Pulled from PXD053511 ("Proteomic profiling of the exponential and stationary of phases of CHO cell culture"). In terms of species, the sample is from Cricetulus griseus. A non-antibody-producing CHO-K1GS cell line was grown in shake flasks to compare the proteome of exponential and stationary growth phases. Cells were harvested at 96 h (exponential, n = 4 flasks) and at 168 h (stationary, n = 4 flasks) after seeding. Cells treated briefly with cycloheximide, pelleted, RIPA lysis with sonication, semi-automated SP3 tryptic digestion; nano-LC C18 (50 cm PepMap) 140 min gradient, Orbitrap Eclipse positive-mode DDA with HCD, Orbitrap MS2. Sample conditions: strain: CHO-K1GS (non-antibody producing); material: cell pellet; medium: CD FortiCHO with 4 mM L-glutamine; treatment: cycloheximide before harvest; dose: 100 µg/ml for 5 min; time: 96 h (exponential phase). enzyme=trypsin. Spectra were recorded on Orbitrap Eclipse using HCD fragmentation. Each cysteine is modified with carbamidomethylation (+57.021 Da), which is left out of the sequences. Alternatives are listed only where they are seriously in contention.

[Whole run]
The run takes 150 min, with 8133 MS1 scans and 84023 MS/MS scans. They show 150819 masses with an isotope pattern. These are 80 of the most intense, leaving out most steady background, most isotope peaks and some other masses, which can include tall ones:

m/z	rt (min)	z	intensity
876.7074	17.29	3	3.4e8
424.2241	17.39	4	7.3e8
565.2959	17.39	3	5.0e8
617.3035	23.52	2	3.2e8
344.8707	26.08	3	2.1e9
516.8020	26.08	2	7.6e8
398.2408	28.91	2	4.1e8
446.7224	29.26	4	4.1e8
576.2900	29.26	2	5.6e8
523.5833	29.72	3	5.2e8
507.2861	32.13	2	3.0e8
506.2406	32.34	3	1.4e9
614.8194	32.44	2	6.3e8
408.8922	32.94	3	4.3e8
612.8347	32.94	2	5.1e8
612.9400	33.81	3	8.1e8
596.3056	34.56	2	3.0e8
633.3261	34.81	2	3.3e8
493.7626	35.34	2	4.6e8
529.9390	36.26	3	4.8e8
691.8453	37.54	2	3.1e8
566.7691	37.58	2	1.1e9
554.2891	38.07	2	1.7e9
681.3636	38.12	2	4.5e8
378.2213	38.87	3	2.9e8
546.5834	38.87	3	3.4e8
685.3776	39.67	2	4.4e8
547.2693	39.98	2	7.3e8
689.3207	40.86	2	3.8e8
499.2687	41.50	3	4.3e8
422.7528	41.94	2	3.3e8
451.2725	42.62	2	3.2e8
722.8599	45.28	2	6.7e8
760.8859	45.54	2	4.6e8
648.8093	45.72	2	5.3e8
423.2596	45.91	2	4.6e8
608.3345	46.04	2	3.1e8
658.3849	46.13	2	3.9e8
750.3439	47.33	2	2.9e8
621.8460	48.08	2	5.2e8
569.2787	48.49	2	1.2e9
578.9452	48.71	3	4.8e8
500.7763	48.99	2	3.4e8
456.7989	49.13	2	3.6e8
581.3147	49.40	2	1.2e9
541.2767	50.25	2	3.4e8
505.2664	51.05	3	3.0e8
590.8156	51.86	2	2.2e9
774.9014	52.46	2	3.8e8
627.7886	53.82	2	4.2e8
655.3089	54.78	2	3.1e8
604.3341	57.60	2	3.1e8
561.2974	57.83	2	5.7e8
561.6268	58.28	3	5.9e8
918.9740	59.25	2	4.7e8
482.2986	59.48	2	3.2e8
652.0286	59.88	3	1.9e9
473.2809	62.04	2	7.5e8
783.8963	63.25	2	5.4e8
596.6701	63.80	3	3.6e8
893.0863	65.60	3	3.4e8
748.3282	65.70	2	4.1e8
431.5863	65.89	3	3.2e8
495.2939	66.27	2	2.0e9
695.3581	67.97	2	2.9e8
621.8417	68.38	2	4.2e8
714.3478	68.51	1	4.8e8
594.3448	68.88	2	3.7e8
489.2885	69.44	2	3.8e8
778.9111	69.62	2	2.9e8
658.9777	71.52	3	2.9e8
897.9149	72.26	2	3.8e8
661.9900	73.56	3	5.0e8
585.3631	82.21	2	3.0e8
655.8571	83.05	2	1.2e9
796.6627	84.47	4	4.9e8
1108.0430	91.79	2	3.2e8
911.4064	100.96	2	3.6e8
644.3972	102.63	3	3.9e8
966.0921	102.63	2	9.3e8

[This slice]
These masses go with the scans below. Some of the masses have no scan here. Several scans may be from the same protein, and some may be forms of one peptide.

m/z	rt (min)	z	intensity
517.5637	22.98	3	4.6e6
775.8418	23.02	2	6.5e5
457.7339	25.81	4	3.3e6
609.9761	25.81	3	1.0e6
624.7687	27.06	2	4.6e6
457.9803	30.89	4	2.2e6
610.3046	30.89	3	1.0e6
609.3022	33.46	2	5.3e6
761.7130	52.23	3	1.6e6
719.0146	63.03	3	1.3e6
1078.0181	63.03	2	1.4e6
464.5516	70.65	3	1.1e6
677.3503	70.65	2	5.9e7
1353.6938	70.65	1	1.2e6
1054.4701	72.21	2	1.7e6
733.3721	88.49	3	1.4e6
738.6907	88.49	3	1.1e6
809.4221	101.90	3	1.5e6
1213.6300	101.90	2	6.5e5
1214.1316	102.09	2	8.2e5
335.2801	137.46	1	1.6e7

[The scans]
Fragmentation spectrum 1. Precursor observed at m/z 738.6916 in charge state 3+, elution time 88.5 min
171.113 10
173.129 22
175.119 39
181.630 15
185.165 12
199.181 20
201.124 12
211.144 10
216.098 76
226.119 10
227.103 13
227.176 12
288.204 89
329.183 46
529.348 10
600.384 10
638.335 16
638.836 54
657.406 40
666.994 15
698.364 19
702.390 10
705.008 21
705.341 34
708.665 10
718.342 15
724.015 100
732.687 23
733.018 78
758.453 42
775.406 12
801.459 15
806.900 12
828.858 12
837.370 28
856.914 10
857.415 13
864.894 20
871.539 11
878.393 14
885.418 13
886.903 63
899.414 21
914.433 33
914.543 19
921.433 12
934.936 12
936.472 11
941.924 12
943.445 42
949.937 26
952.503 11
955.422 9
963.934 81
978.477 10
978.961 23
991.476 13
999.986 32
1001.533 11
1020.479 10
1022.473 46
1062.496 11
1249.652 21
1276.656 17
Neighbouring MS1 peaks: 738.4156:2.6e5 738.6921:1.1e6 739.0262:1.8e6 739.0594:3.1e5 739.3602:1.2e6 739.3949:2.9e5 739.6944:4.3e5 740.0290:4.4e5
Assignments: none
Shortlist: unassigned

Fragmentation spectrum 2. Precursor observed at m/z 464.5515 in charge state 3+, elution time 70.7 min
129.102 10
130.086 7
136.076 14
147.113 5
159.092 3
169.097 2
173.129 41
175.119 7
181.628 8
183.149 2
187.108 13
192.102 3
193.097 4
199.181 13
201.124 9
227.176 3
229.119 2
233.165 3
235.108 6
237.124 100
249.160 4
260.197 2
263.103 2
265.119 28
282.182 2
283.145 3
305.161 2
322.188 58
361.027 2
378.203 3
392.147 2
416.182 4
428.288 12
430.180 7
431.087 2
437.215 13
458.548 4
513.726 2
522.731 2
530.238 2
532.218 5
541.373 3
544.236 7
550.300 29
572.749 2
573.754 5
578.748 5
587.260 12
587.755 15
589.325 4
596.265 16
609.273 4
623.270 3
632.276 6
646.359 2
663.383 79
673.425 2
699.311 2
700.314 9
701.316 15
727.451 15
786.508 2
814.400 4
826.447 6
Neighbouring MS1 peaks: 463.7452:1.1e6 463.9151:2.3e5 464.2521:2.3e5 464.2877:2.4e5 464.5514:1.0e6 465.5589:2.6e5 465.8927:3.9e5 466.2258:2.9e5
Assignments: none
Shortlist: not identified

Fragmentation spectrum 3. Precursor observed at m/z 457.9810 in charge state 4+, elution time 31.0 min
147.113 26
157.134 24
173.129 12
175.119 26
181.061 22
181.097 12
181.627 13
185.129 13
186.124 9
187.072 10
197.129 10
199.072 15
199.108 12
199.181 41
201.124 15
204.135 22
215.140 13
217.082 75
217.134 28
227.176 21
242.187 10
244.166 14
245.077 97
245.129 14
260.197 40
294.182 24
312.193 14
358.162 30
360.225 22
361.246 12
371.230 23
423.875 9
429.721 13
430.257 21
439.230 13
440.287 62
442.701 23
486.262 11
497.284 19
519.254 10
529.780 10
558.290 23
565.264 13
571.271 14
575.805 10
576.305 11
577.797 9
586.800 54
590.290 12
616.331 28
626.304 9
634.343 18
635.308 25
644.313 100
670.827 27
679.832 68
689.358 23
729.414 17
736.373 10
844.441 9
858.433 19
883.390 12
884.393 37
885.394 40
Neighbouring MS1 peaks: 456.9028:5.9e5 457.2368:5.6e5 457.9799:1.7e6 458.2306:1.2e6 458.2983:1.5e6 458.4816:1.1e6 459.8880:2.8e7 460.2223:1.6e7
Assignments: 147.11 = y1 +K, 204.14 = y2 +G, 360.23 = y4 +GV, 497.28 = y5 +H, 634.34 = y6 +H, 858.43 = y8 +SH, 429.72 = y8 2+, 486.26 = y9 2+ +L, 529.78 = y10 2+ +S, 558.29 = y11 2+ +G, 586.80 = y12 2+ +G, 644.31 = y13 2+ +N[Deamidated], 679.83 = y14 2+ +A, 736.37 = y15 2+ +L, 245.08 = b2 +DE, 358.16 = b3 +I, 186.12 = y2-H2O, 577.80 = y12-H2O 2+, 635.31 = y13-H2O 2+, 670.83 = y14-H2O 2+, 217.08 = a2, 157.13 = int LA-CO, 173.13 = int SL-CO, 185.13 = int LA, 187.07 = int AN[Deamidated], 199.18 = int IL-CO, 201.12 = int SL, 227.18 = int IL
Shortlist:
  DEILAN[Deamidated]GGSLSHHHGVGK, probability 0.99
Source protein: Alkylglycerone-phosphate synthase (Agps, A0A8C2LHC6)

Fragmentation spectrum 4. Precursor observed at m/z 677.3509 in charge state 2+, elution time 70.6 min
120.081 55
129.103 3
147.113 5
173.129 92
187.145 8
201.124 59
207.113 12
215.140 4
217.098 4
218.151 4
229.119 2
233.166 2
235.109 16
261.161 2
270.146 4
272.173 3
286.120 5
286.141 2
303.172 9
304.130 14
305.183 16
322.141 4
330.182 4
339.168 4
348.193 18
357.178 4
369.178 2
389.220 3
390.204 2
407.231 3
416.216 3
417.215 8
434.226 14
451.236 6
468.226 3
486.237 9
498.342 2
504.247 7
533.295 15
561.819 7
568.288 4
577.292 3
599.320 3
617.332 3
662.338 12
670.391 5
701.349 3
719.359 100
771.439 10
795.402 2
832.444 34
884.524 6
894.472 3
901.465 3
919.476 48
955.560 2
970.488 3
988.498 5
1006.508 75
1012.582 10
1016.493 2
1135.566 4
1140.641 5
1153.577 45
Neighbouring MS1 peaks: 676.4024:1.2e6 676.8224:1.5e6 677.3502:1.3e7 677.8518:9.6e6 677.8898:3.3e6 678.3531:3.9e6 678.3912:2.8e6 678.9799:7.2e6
Assignments: 147.11 = y1 +K, 218.15 = y2 +A, 305.18 = y3 +S, 434.23 = y4 +E, 533.30 = y5 +V, 662.34 = y6 +E, 719.36 = y7 +G, 832.44 = y8 +I, 919.48 = y9 +S, 1006.51 = y10 +S, 1153.58 = y11 +F, 577.29 = y11 2+, 201.12 = b2 +SL, 348.19 = b3 +F, 129.10 = y1-H2O, 416.22 = y4-H2O, 701.35 = y7-H2O, 901.47 = y9-H2O, 451.24 = y9-H2O 2+, 988.50 = y10-H2O, 1135.57 = y11-H2O, 568.29 = y11-H2O 2+, 330.18 = b3-H2O, 417.22 = b4-H2O, 504.25 = b5-H2O, 617.33 = b6-H2O, 173.13 = a2, 207.11 = int FS-CO, 217.10 = int FS-H2O, 229.12 = int EV, 233.17 = int LF-CO, 235.11 = int FS, 261.16 = int LF, 286.14 = int GEV, 304.13 = int FSS-H2O, 322.14 = int FSS, 120.08 = immonium F
Shortlist:
  SLFSSIGEVESAK, probability 0.99
Source protein: ELAV-like protein (Elavl1, A0A8C2M8M9)
Probably mixed in: TIQGAITGDILPR [z=2] - 215.14 = b2, 272.17 = y2, 498.34 = y4, 670.39 = y6, 771.44 = y7, 884.52 = y8, 955.56 = y9, 1012.58 = y10, 1140.64 = y11

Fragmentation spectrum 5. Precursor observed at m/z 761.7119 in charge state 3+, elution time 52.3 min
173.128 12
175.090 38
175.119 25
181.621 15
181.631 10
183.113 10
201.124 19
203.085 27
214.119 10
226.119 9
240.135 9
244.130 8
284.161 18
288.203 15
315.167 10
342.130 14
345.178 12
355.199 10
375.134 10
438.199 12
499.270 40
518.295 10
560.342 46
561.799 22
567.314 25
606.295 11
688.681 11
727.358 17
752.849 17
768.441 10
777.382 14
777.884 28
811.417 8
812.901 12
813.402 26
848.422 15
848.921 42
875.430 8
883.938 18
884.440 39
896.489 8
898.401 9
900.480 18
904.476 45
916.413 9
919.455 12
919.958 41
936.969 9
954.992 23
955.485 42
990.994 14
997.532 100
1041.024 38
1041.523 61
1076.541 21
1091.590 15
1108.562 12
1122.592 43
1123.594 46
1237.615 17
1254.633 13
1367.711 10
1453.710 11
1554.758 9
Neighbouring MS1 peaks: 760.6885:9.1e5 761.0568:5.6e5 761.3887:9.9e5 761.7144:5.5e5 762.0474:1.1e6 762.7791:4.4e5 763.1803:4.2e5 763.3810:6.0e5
Assignments: 560.34 = y5, 900.48 = y8 +PQD, 997.53 = y9 +P, 499.27 = y9 2+, 1254.63 = y11 +EQ, 1367.71 = y12 +L, 904.48 = y16 2+, 954.99 = y17 2+ +T, 1041.02 = y19 2+ +GD, 1076.54 = y20 2+ +A, 203.09 = b2 +MA, 375.13 = b4 +GD, 916.41 = b9, 1108.56 = y10-NH3, 1237.62 = y11-NH3, 898.40 = b9-H2O, 175.09 = a2, 438.20 = int PPQD, 1041.52 = y19 2+ M+1
Shortlist:
  MAGDTPELTLEQPPQDPSTKK, probability 0.90
Source protein: Apoptosis regulator BAX (Bax, A1E3K3)

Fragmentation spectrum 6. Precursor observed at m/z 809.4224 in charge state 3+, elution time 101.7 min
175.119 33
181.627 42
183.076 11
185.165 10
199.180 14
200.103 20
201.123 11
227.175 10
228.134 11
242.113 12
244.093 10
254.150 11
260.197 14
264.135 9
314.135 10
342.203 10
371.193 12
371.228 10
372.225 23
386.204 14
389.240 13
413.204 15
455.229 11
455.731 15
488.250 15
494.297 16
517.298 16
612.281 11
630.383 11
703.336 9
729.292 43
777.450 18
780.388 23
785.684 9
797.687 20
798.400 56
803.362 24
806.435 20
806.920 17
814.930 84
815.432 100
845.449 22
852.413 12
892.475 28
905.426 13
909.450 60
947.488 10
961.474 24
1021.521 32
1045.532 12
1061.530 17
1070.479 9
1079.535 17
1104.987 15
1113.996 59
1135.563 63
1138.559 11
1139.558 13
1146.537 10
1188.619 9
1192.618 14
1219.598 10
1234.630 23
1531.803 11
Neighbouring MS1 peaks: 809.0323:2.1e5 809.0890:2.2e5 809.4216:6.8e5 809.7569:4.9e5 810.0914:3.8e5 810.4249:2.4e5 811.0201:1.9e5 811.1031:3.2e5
Assignments: 260.20 = y2 +LK, 389.24 = y3 +E, 517.30 = y4 +Q, 630.38 = y5 +L, 777.45 = y6 +F, 892.48 = y7 +D, 1021.52 = y8 +E, 1135.56 = y9 +N, 1234.63 = y10 +V, 1531.80 = y13 +PSL, 814.93 = y14 2+ +P, 386.20 = b4, 798.40 = b8, 1079.54 = b11 +PPS, 1192.62 = b12 +L, 371.23 = y3-H2O, 254.15 = b3-H2O, 780.39 = b8-H2O, 1061.53 = b11-H2O, 314.14 = int PSE, 371.19 = int LQE, 413.20 = int PSEV, 494.30 = int PPSLV, 815.43 = y14 2+ M+1
Shortlist:
  ASLNPSEVPPSLVNEDFLQELK, probability 0.99
Source protein: Alkylglycerone-phosphate synthase (Agps, A0A8C2LHC6)
Probably mixed in: LLDFGSLSNLQVTQPTVGM[Oxidation]NFK [z=3] - 227.18 = b2, 342.20 = b3, 612.28 = y5, 909.45 = y8, 947.49 = b9, 1138.56 = y10, 1188.62 = b11

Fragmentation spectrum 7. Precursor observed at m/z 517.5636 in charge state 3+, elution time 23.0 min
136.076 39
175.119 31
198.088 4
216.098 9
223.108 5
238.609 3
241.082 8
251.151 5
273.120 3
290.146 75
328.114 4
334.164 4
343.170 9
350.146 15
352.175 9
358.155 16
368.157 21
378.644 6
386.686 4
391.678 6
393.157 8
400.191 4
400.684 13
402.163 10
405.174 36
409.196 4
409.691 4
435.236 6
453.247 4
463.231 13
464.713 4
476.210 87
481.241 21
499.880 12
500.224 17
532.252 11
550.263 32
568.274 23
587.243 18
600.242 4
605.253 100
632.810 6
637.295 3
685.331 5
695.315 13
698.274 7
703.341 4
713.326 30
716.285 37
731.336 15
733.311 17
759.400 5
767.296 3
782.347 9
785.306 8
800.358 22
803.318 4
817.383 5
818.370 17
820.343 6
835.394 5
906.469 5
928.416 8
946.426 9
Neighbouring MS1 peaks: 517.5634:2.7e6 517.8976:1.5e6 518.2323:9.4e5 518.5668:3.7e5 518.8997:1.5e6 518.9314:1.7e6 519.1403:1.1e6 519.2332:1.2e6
Assignments: 175.12 = y1 +R, 290.15 = y2 +D, 405.17 = y3 +D, 476.21 = y4 +A, 238.61 = y4 2+, 605.25 = y5 +E, 733.31 = y6 +Q, 820.34 = y7 +S, 368.16 = b3 +ETH, 481.24 = b4 +I, 568.27 = b5 +S, 731.34 = b6 +Y, 818.37 = b7 +S, 409.69 = b7 2+, 946.43 = b8 +Q, 273.12 = y2-NH3, 587.24 = y5-H2O, 716.29 = y6-NH3, 358.16 = y6-H2O 2+, 803.32 = y7-NH3, 402.16 = y7-NH3 2+, 350.15 = b3-H2O, 463.23 = b4-H2O, 550.26 = b5-H2O, 713.33 = b6-H2O, 800.36 = b7-H2O, 400.68 = b7-H2O 2+, 928.42 = b8-H2O, 464.71 = b8-H2O 2+, 453.25 = a4, 703.34 = a6, 198.09 = int SQ-H2O, 216.10 = int SQ, 251.15 = int HI, 136.08 = immonium Y
Shortlist:
  ETHISYSQEADDR, probability 0.99
Source protein: Alkylglycerone-phosphate synthase (Agps, A0A8C2LHC6)

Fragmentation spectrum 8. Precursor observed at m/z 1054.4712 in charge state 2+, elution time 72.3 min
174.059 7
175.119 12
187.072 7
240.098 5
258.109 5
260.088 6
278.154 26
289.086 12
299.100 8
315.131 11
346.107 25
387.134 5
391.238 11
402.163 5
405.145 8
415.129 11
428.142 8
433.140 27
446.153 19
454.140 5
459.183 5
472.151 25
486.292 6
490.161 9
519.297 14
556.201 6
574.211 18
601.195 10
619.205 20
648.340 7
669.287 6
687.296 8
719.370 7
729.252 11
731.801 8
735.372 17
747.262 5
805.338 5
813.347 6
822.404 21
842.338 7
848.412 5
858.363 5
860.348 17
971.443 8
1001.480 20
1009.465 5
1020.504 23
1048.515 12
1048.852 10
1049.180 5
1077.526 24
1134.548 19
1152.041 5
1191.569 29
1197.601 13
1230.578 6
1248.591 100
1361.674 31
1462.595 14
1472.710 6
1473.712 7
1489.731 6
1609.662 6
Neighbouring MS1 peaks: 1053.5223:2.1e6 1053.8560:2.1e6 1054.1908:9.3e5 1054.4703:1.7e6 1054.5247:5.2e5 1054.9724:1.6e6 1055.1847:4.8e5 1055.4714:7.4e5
Assignments: 278.15 = y2 +MK, 391.24 = y3 +I, 519.30 = y4 +Q, 648.34 = y5 +E, 735.37 = y6 +S, 822.40 = y7 +S, 1020.50 = y9 +PT, 1077.53 = y10 +G, 1134.55 = y11 +G, 1191.57 = y12 +G, 1248.59 = y13 +G, 1361.67 = y14 +L, 1489.73 = y15 +Q, 174.06 = b1 +[Acetyl]-M, 289.09 = b2 +D, 346.11 = b3 +G, 433.14 = b4 +S, 490.16 = b5 +G, 619.21 = b6 +E, 747.26 = b7 +Q, 860.35 = b8 +L, 1230.58 = y13-H2O, 1472.71 = y15-NH3, 415.13 = b4-H2O, 472.15 = b5-H2O, 601.20 = b6-H2O, 729.25 = b7-H2O, 842.34 = b8-H2O, 405.15 = a4, 187.07 = int GE, 240.10 = int EQ-H2O, 258.11 = int EQ, 260.09 = int DGS, 315.13 = int GEQ, 402.16 = int SGEQ, 1473.71 = y15-NH3 M+1
Shortlist:
  [Acetyl]-MDGSGEQLGGGGPTSSEQIMK, probability 0.99
Source protein: Apoptosis regulator BAX (Bax, A1E3K3)

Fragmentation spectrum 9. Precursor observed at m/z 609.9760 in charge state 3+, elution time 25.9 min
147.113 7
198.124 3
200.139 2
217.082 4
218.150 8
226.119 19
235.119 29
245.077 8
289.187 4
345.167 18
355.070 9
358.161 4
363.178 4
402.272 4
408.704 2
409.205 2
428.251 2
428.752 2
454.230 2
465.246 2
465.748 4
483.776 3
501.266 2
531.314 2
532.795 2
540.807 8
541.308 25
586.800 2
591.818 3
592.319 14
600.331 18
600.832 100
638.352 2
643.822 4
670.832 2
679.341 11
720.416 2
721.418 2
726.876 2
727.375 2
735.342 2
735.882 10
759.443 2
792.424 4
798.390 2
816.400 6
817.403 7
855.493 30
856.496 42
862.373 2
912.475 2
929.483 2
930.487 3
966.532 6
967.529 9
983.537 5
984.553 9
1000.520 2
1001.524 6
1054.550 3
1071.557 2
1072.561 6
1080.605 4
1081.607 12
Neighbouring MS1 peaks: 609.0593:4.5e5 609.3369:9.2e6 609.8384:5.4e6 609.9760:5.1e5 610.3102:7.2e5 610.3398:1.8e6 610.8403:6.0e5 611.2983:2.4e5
Against scan 3, the neutral mass is about 0.99 Da lighter. Recurring here: that scan's b2, b3, y1 and y12 2+. Shifted by that mass, divided by the ion's charge: scan 3's y13 2+ to 643.82, y14 2+ to 679.34, y15 2+ to 735.88.
Assignments: 147.11 = y1 +K, 586.80 = y12 2+, 643.82 = y13 2+ +N, 679.34 = y14 2+ +A, 735.88 = y15 2+ +L, 792.42 = y16 2+ +I, 245.08 = b2 +DE, 358.16 = b3 +I, 670.83 = y14-NH3 2+, 726.88 = y15-H2O 2+, 727.38 = y15-NH3 2+, 217.08 = a2
Shortlist:
  DEILANGGSLSHHHGVGK, probability 0.90
Source protein: Alkylglycerone-phosphate synthase (Agps, A0A8C2LHC6)
Probably mixed in: HPQPGAVELAAK [z=2] - 218.15 = y2, 235.12 = b2, 289.19 = y3, 363.18 = b3, 402.27 = y4, 531.31 = y5, 816.40 = b8, 855.49 = y9, 929.48 = b9, 1000.52 = b10, 1071.56 = b11, 1080.61 = y11

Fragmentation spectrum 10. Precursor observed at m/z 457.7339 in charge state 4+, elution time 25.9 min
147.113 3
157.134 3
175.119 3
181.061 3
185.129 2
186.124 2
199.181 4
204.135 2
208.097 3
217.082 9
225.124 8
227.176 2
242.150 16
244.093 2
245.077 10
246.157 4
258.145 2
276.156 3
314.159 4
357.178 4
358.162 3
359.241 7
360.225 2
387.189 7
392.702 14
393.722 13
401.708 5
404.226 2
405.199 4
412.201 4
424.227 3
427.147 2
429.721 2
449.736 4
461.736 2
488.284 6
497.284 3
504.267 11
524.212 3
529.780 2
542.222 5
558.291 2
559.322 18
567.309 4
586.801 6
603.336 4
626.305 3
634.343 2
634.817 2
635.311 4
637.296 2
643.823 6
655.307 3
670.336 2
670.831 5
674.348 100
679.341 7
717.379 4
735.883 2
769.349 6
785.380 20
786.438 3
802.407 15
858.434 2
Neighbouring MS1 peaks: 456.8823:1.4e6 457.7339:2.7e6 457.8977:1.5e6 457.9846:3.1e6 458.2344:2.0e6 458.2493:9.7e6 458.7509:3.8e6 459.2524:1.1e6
Same neutral mass as scan 9, at another charge and at about the same time. The peaks in common include that scan's b2, b3, y1, y12 2+, y13 2+, y14 2+ and y15 2+.
Assignments: 147.11 = y1 +K, 204.14 = y2 +G, 360.23 = y4 +GV, 497.28 = y5 +H, 634.34 = y6 +H, 858.43 = y8 +SH, 429.72 = y8 2+, 529.78 = y10 2+ +SL, 558.29 = y11 2+ +G, 586.80 = y12 2+ +G, 643.82 = y13 2+ +N, 679.34 = y14 2+ +A, 735.88 = y15 2+ +L, 245.08 = b2 +DE, 358.16 = b3 +I, 186.12 = y2-H2O, 634.82 = y13-H2O 2+, 635.31 = y13-NH3 2+, 670.34 = y14-H2O 2+, 670.83 = y14-NH3 2+, 217.08 = a2
Shortlist:
  DEILANGGSLSHHHGVGK, probability 0.99
Source protein: Alkylglycerone-phosphate synthase (Agps, A0A8C2LHC6)
Probably mixed in: SSHETLNVVEEK [z=3] - 276.16 = y2, 405.20 = y3, 504.27 = y4, 542.22 = b5, 603.34 = y5, 655.31 = b6, 717.38 = y6, 769.35 = b7

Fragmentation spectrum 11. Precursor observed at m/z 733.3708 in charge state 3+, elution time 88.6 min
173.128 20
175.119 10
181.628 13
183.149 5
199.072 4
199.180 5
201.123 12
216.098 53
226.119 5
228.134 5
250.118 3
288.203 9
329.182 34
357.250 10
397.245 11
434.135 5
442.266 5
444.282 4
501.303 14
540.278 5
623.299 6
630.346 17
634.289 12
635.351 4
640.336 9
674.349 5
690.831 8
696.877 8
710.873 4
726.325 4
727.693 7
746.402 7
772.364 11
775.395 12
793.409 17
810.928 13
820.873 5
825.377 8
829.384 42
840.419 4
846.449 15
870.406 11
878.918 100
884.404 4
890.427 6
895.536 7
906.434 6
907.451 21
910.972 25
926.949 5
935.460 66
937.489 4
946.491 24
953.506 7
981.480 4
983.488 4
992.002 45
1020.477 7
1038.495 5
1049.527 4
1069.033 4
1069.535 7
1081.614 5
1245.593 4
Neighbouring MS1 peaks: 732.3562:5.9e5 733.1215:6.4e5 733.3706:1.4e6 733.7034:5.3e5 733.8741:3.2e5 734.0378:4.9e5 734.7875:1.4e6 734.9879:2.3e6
Assignments: none
Shortlist: none found

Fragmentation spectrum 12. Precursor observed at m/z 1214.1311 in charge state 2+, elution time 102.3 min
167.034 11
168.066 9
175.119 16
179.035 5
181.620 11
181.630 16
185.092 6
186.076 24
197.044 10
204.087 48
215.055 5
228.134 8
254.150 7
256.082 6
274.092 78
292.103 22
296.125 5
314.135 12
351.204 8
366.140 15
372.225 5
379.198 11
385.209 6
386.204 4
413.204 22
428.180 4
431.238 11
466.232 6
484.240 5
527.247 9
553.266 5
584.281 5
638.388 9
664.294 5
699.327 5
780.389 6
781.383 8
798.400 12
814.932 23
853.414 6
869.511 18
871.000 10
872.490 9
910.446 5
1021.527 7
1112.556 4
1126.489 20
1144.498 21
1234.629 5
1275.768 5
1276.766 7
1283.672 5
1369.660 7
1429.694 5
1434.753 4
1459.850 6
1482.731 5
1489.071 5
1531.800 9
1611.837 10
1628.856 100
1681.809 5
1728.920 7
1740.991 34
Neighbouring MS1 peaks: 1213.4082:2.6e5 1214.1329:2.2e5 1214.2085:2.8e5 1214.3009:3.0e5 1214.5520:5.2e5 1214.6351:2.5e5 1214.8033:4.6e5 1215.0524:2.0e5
Assignments: 1021.53 = y8, 1234.63 = y10 +VN, 1434.75 = y12 +SL, 1531.80 = y13 +P, 1628.86 = y14 +P, 814.93 = y14 2+, 386.20 = b4, 699.33 = b7 +PSE, 798.40 = b8 +V, 1611.84 = y14-NH3, 254.15 = b3-H2O, 466.23 = b5-NH3, 553.27 = b6-NH3, 780.39 = b8-H2O, 781.38 = b8-NH3, 296.13 = int PSE-H2O, 314.14 = int PSE, 413.20 = int PSEV, 428.18 = int NPSE
Shortlist:
  ASLNPSEVPPSLVNEDFLQELK picked at isotope +1, probability 0.90
Source protein: Alkylglycerone-phosphate synthase (Agps, A0A8C2LHC6)

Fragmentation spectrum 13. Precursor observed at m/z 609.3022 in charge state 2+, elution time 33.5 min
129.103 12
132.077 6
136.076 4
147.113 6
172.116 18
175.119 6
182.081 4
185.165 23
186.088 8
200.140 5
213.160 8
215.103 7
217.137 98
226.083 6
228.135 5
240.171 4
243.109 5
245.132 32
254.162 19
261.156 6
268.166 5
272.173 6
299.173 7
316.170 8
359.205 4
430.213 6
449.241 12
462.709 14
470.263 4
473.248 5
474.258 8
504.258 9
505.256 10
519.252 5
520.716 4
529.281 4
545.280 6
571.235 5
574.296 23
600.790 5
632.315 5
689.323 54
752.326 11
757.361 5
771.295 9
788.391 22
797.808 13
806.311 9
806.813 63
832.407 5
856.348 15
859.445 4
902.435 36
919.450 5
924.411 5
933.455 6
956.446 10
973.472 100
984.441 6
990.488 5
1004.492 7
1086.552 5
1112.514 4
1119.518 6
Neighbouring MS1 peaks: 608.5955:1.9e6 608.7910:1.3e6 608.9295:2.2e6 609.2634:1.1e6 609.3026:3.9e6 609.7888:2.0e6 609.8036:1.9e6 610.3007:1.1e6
Assignments: 175.12 = y1 +R, 272.17 = y2 +P, 359.21 = y3 +S, 473.25 = y4 +N, 574.30 = y5 +T, 689.32 = y6 +D, 788.39 = y7 +V, 902.44 = y8 +N, 973.47 = y9 +A, 1086.55 = y10 +I, 245.13 = b2 +MI, 316.17 = b3 +A, 430.21 = b4 +N, 529.28 = b5 +V, 254.16 = y2-H2O, 956.45 = y9-NH3, 217.14 = a2, 600.79 = prec-NH3 2+, 186.09 = int AN, 215.10 = int VD, 299.17 = int IAN
Shortlist:
  MIANVDTNSPR, probability 0.99
Source protein: Apoptosis regulator BAX (Bax, A1E3K3)

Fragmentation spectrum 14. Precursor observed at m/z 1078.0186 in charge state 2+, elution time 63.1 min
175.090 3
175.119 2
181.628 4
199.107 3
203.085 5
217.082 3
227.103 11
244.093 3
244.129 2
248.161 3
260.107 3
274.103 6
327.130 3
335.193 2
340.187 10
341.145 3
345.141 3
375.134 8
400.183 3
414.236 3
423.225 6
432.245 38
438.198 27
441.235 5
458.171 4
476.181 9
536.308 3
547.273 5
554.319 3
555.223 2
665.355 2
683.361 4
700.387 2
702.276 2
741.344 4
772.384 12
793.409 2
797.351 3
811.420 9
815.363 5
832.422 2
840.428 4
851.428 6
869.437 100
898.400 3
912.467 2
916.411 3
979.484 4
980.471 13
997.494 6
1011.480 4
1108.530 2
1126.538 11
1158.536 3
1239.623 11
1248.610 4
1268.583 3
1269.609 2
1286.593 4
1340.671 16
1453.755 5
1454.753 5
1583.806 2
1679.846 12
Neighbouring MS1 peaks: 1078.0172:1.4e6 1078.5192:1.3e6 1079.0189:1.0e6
Compared with scan 5, the neutral mass is about 128.09 Da lighter. The peaks in common include scan 5's b2, b4 and b9. Shifted by that mass: that scan's y5 to 432.25 (y4 here), y8 to 772.38 (y7 here), y9 to 869.44 (y8 here), y11 to 1126.54 (y10 here), y12 to 1239.62 (y11 here).
Assignments: 248.16 = y2 +TK, 335.19 = y3 +S, 432.25 = y4 +P, 547.27 = y5 +D, 772.38 = y7 +PQ, 869.44 = y8 +P, 997.49 = y9 +Q, 1126.54 = y10 +E, 1239.62 = y11 +L, 1340.67 = y12 +T, 1453.76 = y13 +L, 1679.85 = y15 +PE, 840.43 = y15 2+, 203.09 = b2 +MA, 260.11 = b3 +G, 375.13 = b4 +D, 476.18 = b5 +T, 702.28 = b7 +PE, 815.36 = b8 +L, 916.41 = b9 +T, 1158.54 = b11 +LE, 1286.59 = b12 +Q, 414.24 = y4-H2O, 851.43 = y8-H2O, 979.48 = y9-H2O, 980.47 = y9-NH3, 1108.53 = y10-H2O, 458.17 = b5-H2O, 555.22 = b6-H2O, 797.35 = b8-H2O, 898.40 = b9-H2O, 1011.48 = b10-H2O, 1268.58 = b12-H2O, 175.09 = a2, 199.11 = int TP, 217.08 = int DT, 227.10 = int PE, 244.09 = int QD, 274.10 = int GDT, 340.19 = int PEL, 341.15 = int PQD, 345.14 = int AGDT, 438.20 = int PPQD, 441.24 = int TPEL, 554.32 = int PELTL, 683.36 = int PELTLE, 1454.75 = y13 M+1
Shortlist:
  MAGDTPELTLEQPPQDPSTK, probability 0.99
Source protein: Apoptosis regulator BAX (Bax, A1E3K3)

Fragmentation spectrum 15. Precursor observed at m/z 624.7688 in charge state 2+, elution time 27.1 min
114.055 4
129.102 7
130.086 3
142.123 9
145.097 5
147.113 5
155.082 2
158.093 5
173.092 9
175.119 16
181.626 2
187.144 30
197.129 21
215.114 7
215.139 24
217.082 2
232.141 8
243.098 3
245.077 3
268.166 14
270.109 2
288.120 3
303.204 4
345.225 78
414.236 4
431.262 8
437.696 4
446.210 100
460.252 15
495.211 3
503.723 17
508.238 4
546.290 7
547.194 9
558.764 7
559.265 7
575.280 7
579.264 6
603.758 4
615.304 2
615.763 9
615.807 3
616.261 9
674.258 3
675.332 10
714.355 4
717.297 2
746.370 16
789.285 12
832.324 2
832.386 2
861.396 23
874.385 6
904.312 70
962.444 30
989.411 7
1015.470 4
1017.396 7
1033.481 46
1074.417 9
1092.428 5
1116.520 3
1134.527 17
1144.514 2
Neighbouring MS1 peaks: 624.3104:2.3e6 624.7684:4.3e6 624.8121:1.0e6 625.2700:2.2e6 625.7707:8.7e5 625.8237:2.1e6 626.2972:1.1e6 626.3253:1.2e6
Assignments: 175.12 = y1 +R, 232.14 = y2 +G, 345.23 = y3 +I, 460.25 = y4 +D, 575.28 = y5 +D, 446.21 = y7 2+ +CR, 503.72 = y8 2+ +D, 114.06 = b1 +[Acetyl]-A, 243.10 = b2 +E, 674.26 = b5 +DCR, 789.29 = b6 +D, 904.31 = b7 +D, 1017.40 = b8 +I, 1074.42 = b9 +G, 158.09 = y1-NH3, 215.11 = y2-NH3, 714.36 = y6-NH3, 874.39 = y7-NH3, 437.70 = y7-NH3 2+, 989.41 = y8-NH3, 495.21 = y8-NH3 2+, 615.76 = prec-H2O 2+, 616.26 = prec-NH3 2+, 217.08 = int ED-CO, 245.08 = int ED, 547.19 = int DCRD
Shortlist:
  [Acetyl]-AEDCRDDIGR, probability 0.99
Source protein: ELAV-like protein (Elavl1, A0A8C2M8M9)
Probably mixed in: ITATDAEDQGVK [z=2] - 147.11 = y1, 215.14 = b2, 303.20 = y3, 431.26 = y4, 546.29 = y5, 675.33 = y6, 746.37 = y7, 861.40 = y8, 962.44 = y9, 1033.48 = y10, 1134.53 = y11

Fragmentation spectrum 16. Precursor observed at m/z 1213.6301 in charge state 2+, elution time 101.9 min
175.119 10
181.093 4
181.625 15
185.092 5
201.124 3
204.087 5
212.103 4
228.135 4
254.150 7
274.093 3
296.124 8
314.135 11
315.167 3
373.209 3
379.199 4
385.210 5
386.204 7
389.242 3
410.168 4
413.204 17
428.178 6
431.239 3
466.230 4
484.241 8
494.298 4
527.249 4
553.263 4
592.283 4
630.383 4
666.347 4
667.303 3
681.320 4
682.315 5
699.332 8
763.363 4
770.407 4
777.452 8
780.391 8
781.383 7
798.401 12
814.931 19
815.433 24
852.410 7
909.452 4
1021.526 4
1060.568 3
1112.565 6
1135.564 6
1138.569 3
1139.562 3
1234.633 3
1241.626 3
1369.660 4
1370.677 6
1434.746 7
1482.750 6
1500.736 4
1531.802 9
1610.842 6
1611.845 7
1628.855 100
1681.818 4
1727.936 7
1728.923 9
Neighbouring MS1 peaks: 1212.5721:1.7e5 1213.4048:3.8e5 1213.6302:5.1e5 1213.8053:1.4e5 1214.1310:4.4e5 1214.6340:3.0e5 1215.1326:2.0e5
The same neutral mass as scan 6, at another charge and at about the same time. The peaks in common include scan 6's y3, y5, y6, y8, y9, y10, y13 and y14 2+.
Assignments: 389.24 = y3 +ELK, 630.38 = y5 +LQ, 777.45 = y6 +F, 1021.53 = y8 +ED, 1135.56 = y9 +N, 1234.63 = y10 +V, 1434.75 = y12 +SL, 1531.80 = y13 +P, 1628.86 = y14 +P, 814.93 = y14 2+, 1727.94 = y15 +V, 386.20 = b4, 699.33 = b7 +PSE, 798.40 = b8 +V, 1610.84 = y14-H2O, 254.15 = b3-H2O, 466.23 = b5-NH3, 553.26 = b6-NH3, 681.32 = b7-H2O, 780.39 = b8-H2O, 770.41 = a8, 185.09 = int PS, 201.12 = int SL, 212.10 = int NP, 228.14 = int LN, 296.12 = int PSE-H2O, 314.14 = int PSE, 315.17 = int SLN, 413.20 = int PSEV, 428.18 = int NPSE, 494.30 = int PPSLV, 815.43 = y14 2+ M+1, 1611.85 = y14-H2O M+1
Shortlist:
  ASLNPSEVPPSLVNEDFLQELK, probability 0.99
Source protein: Alkylglycerone-phosphate synthase (Agps, A0A8C2LHC6)

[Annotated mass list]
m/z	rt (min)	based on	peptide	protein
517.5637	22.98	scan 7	ETHISYSQEADDR	Agps
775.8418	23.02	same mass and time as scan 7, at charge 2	ETHISYSQEADDR	Agps
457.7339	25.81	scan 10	DEILANGGSLSHHHGVGK	Agps
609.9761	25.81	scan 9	DEILANGGSLSHHHGVGK	Agps
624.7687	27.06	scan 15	[Acetyl]-AEDCRDDIGR	Elavl1
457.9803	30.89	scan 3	DEILAN[Deamidated]GGSLSHHHGVGK	Agps
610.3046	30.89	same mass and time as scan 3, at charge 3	DEILAN[Deamidated]GGSLSHHHGVGK	Agps
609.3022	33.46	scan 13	MIANVDTNSPR	Bax
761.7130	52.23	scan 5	MAGDTPELTLEQPPQDPSTKK	Bax
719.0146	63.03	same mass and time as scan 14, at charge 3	MAGDTPELTLEQPPQDPSTK	Bax
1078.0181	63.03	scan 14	MAGDTPELTLEQPPQDPSTK	Bax
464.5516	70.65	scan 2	no label	-
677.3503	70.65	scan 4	SLFSSIGEVESAK	Elavl1
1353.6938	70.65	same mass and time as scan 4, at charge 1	SLFSSIGEVESAK	Elavl1
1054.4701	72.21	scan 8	[Acetyl]-MDGSGEQLGGGGPTSSEQIMK	Bax
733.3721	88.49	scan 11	no label	-
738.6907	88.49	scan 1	no label	-
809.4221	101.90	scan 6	ASLNPSEVPPSLVNEDFLQELK	Agps
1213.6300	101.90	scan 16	ASLNPSEVPPSLVNEDFLQELK	Agps
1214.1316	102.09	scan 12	ASLNPSEVPPSLVNEDFLQELK picked at isotope +1	Agps
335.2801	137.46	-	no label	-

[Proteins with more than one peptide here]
- Scans 3, 6, 7, 9, 10, 12 and 16: 3 peptides of Alkylglycerone-phosphate synthase (Agps, A0A8C2LHC6). These scans cover residues 160-194 and 616-633 of its 670 residues.
- Scans 4 and 15: 2 peptides of ELAV-like protein (Elavl1, A0A8C2M8M9). These scans cover residues 10-19 and 38-50 of its 326 residues.
- Scans 5, 8, 13 and 14: 4 peptides of Apoptosis regulator BAX (Bax, A1E3K3). These scans cover residues 1-21, 38-58 and 79-89 of its 192 residues.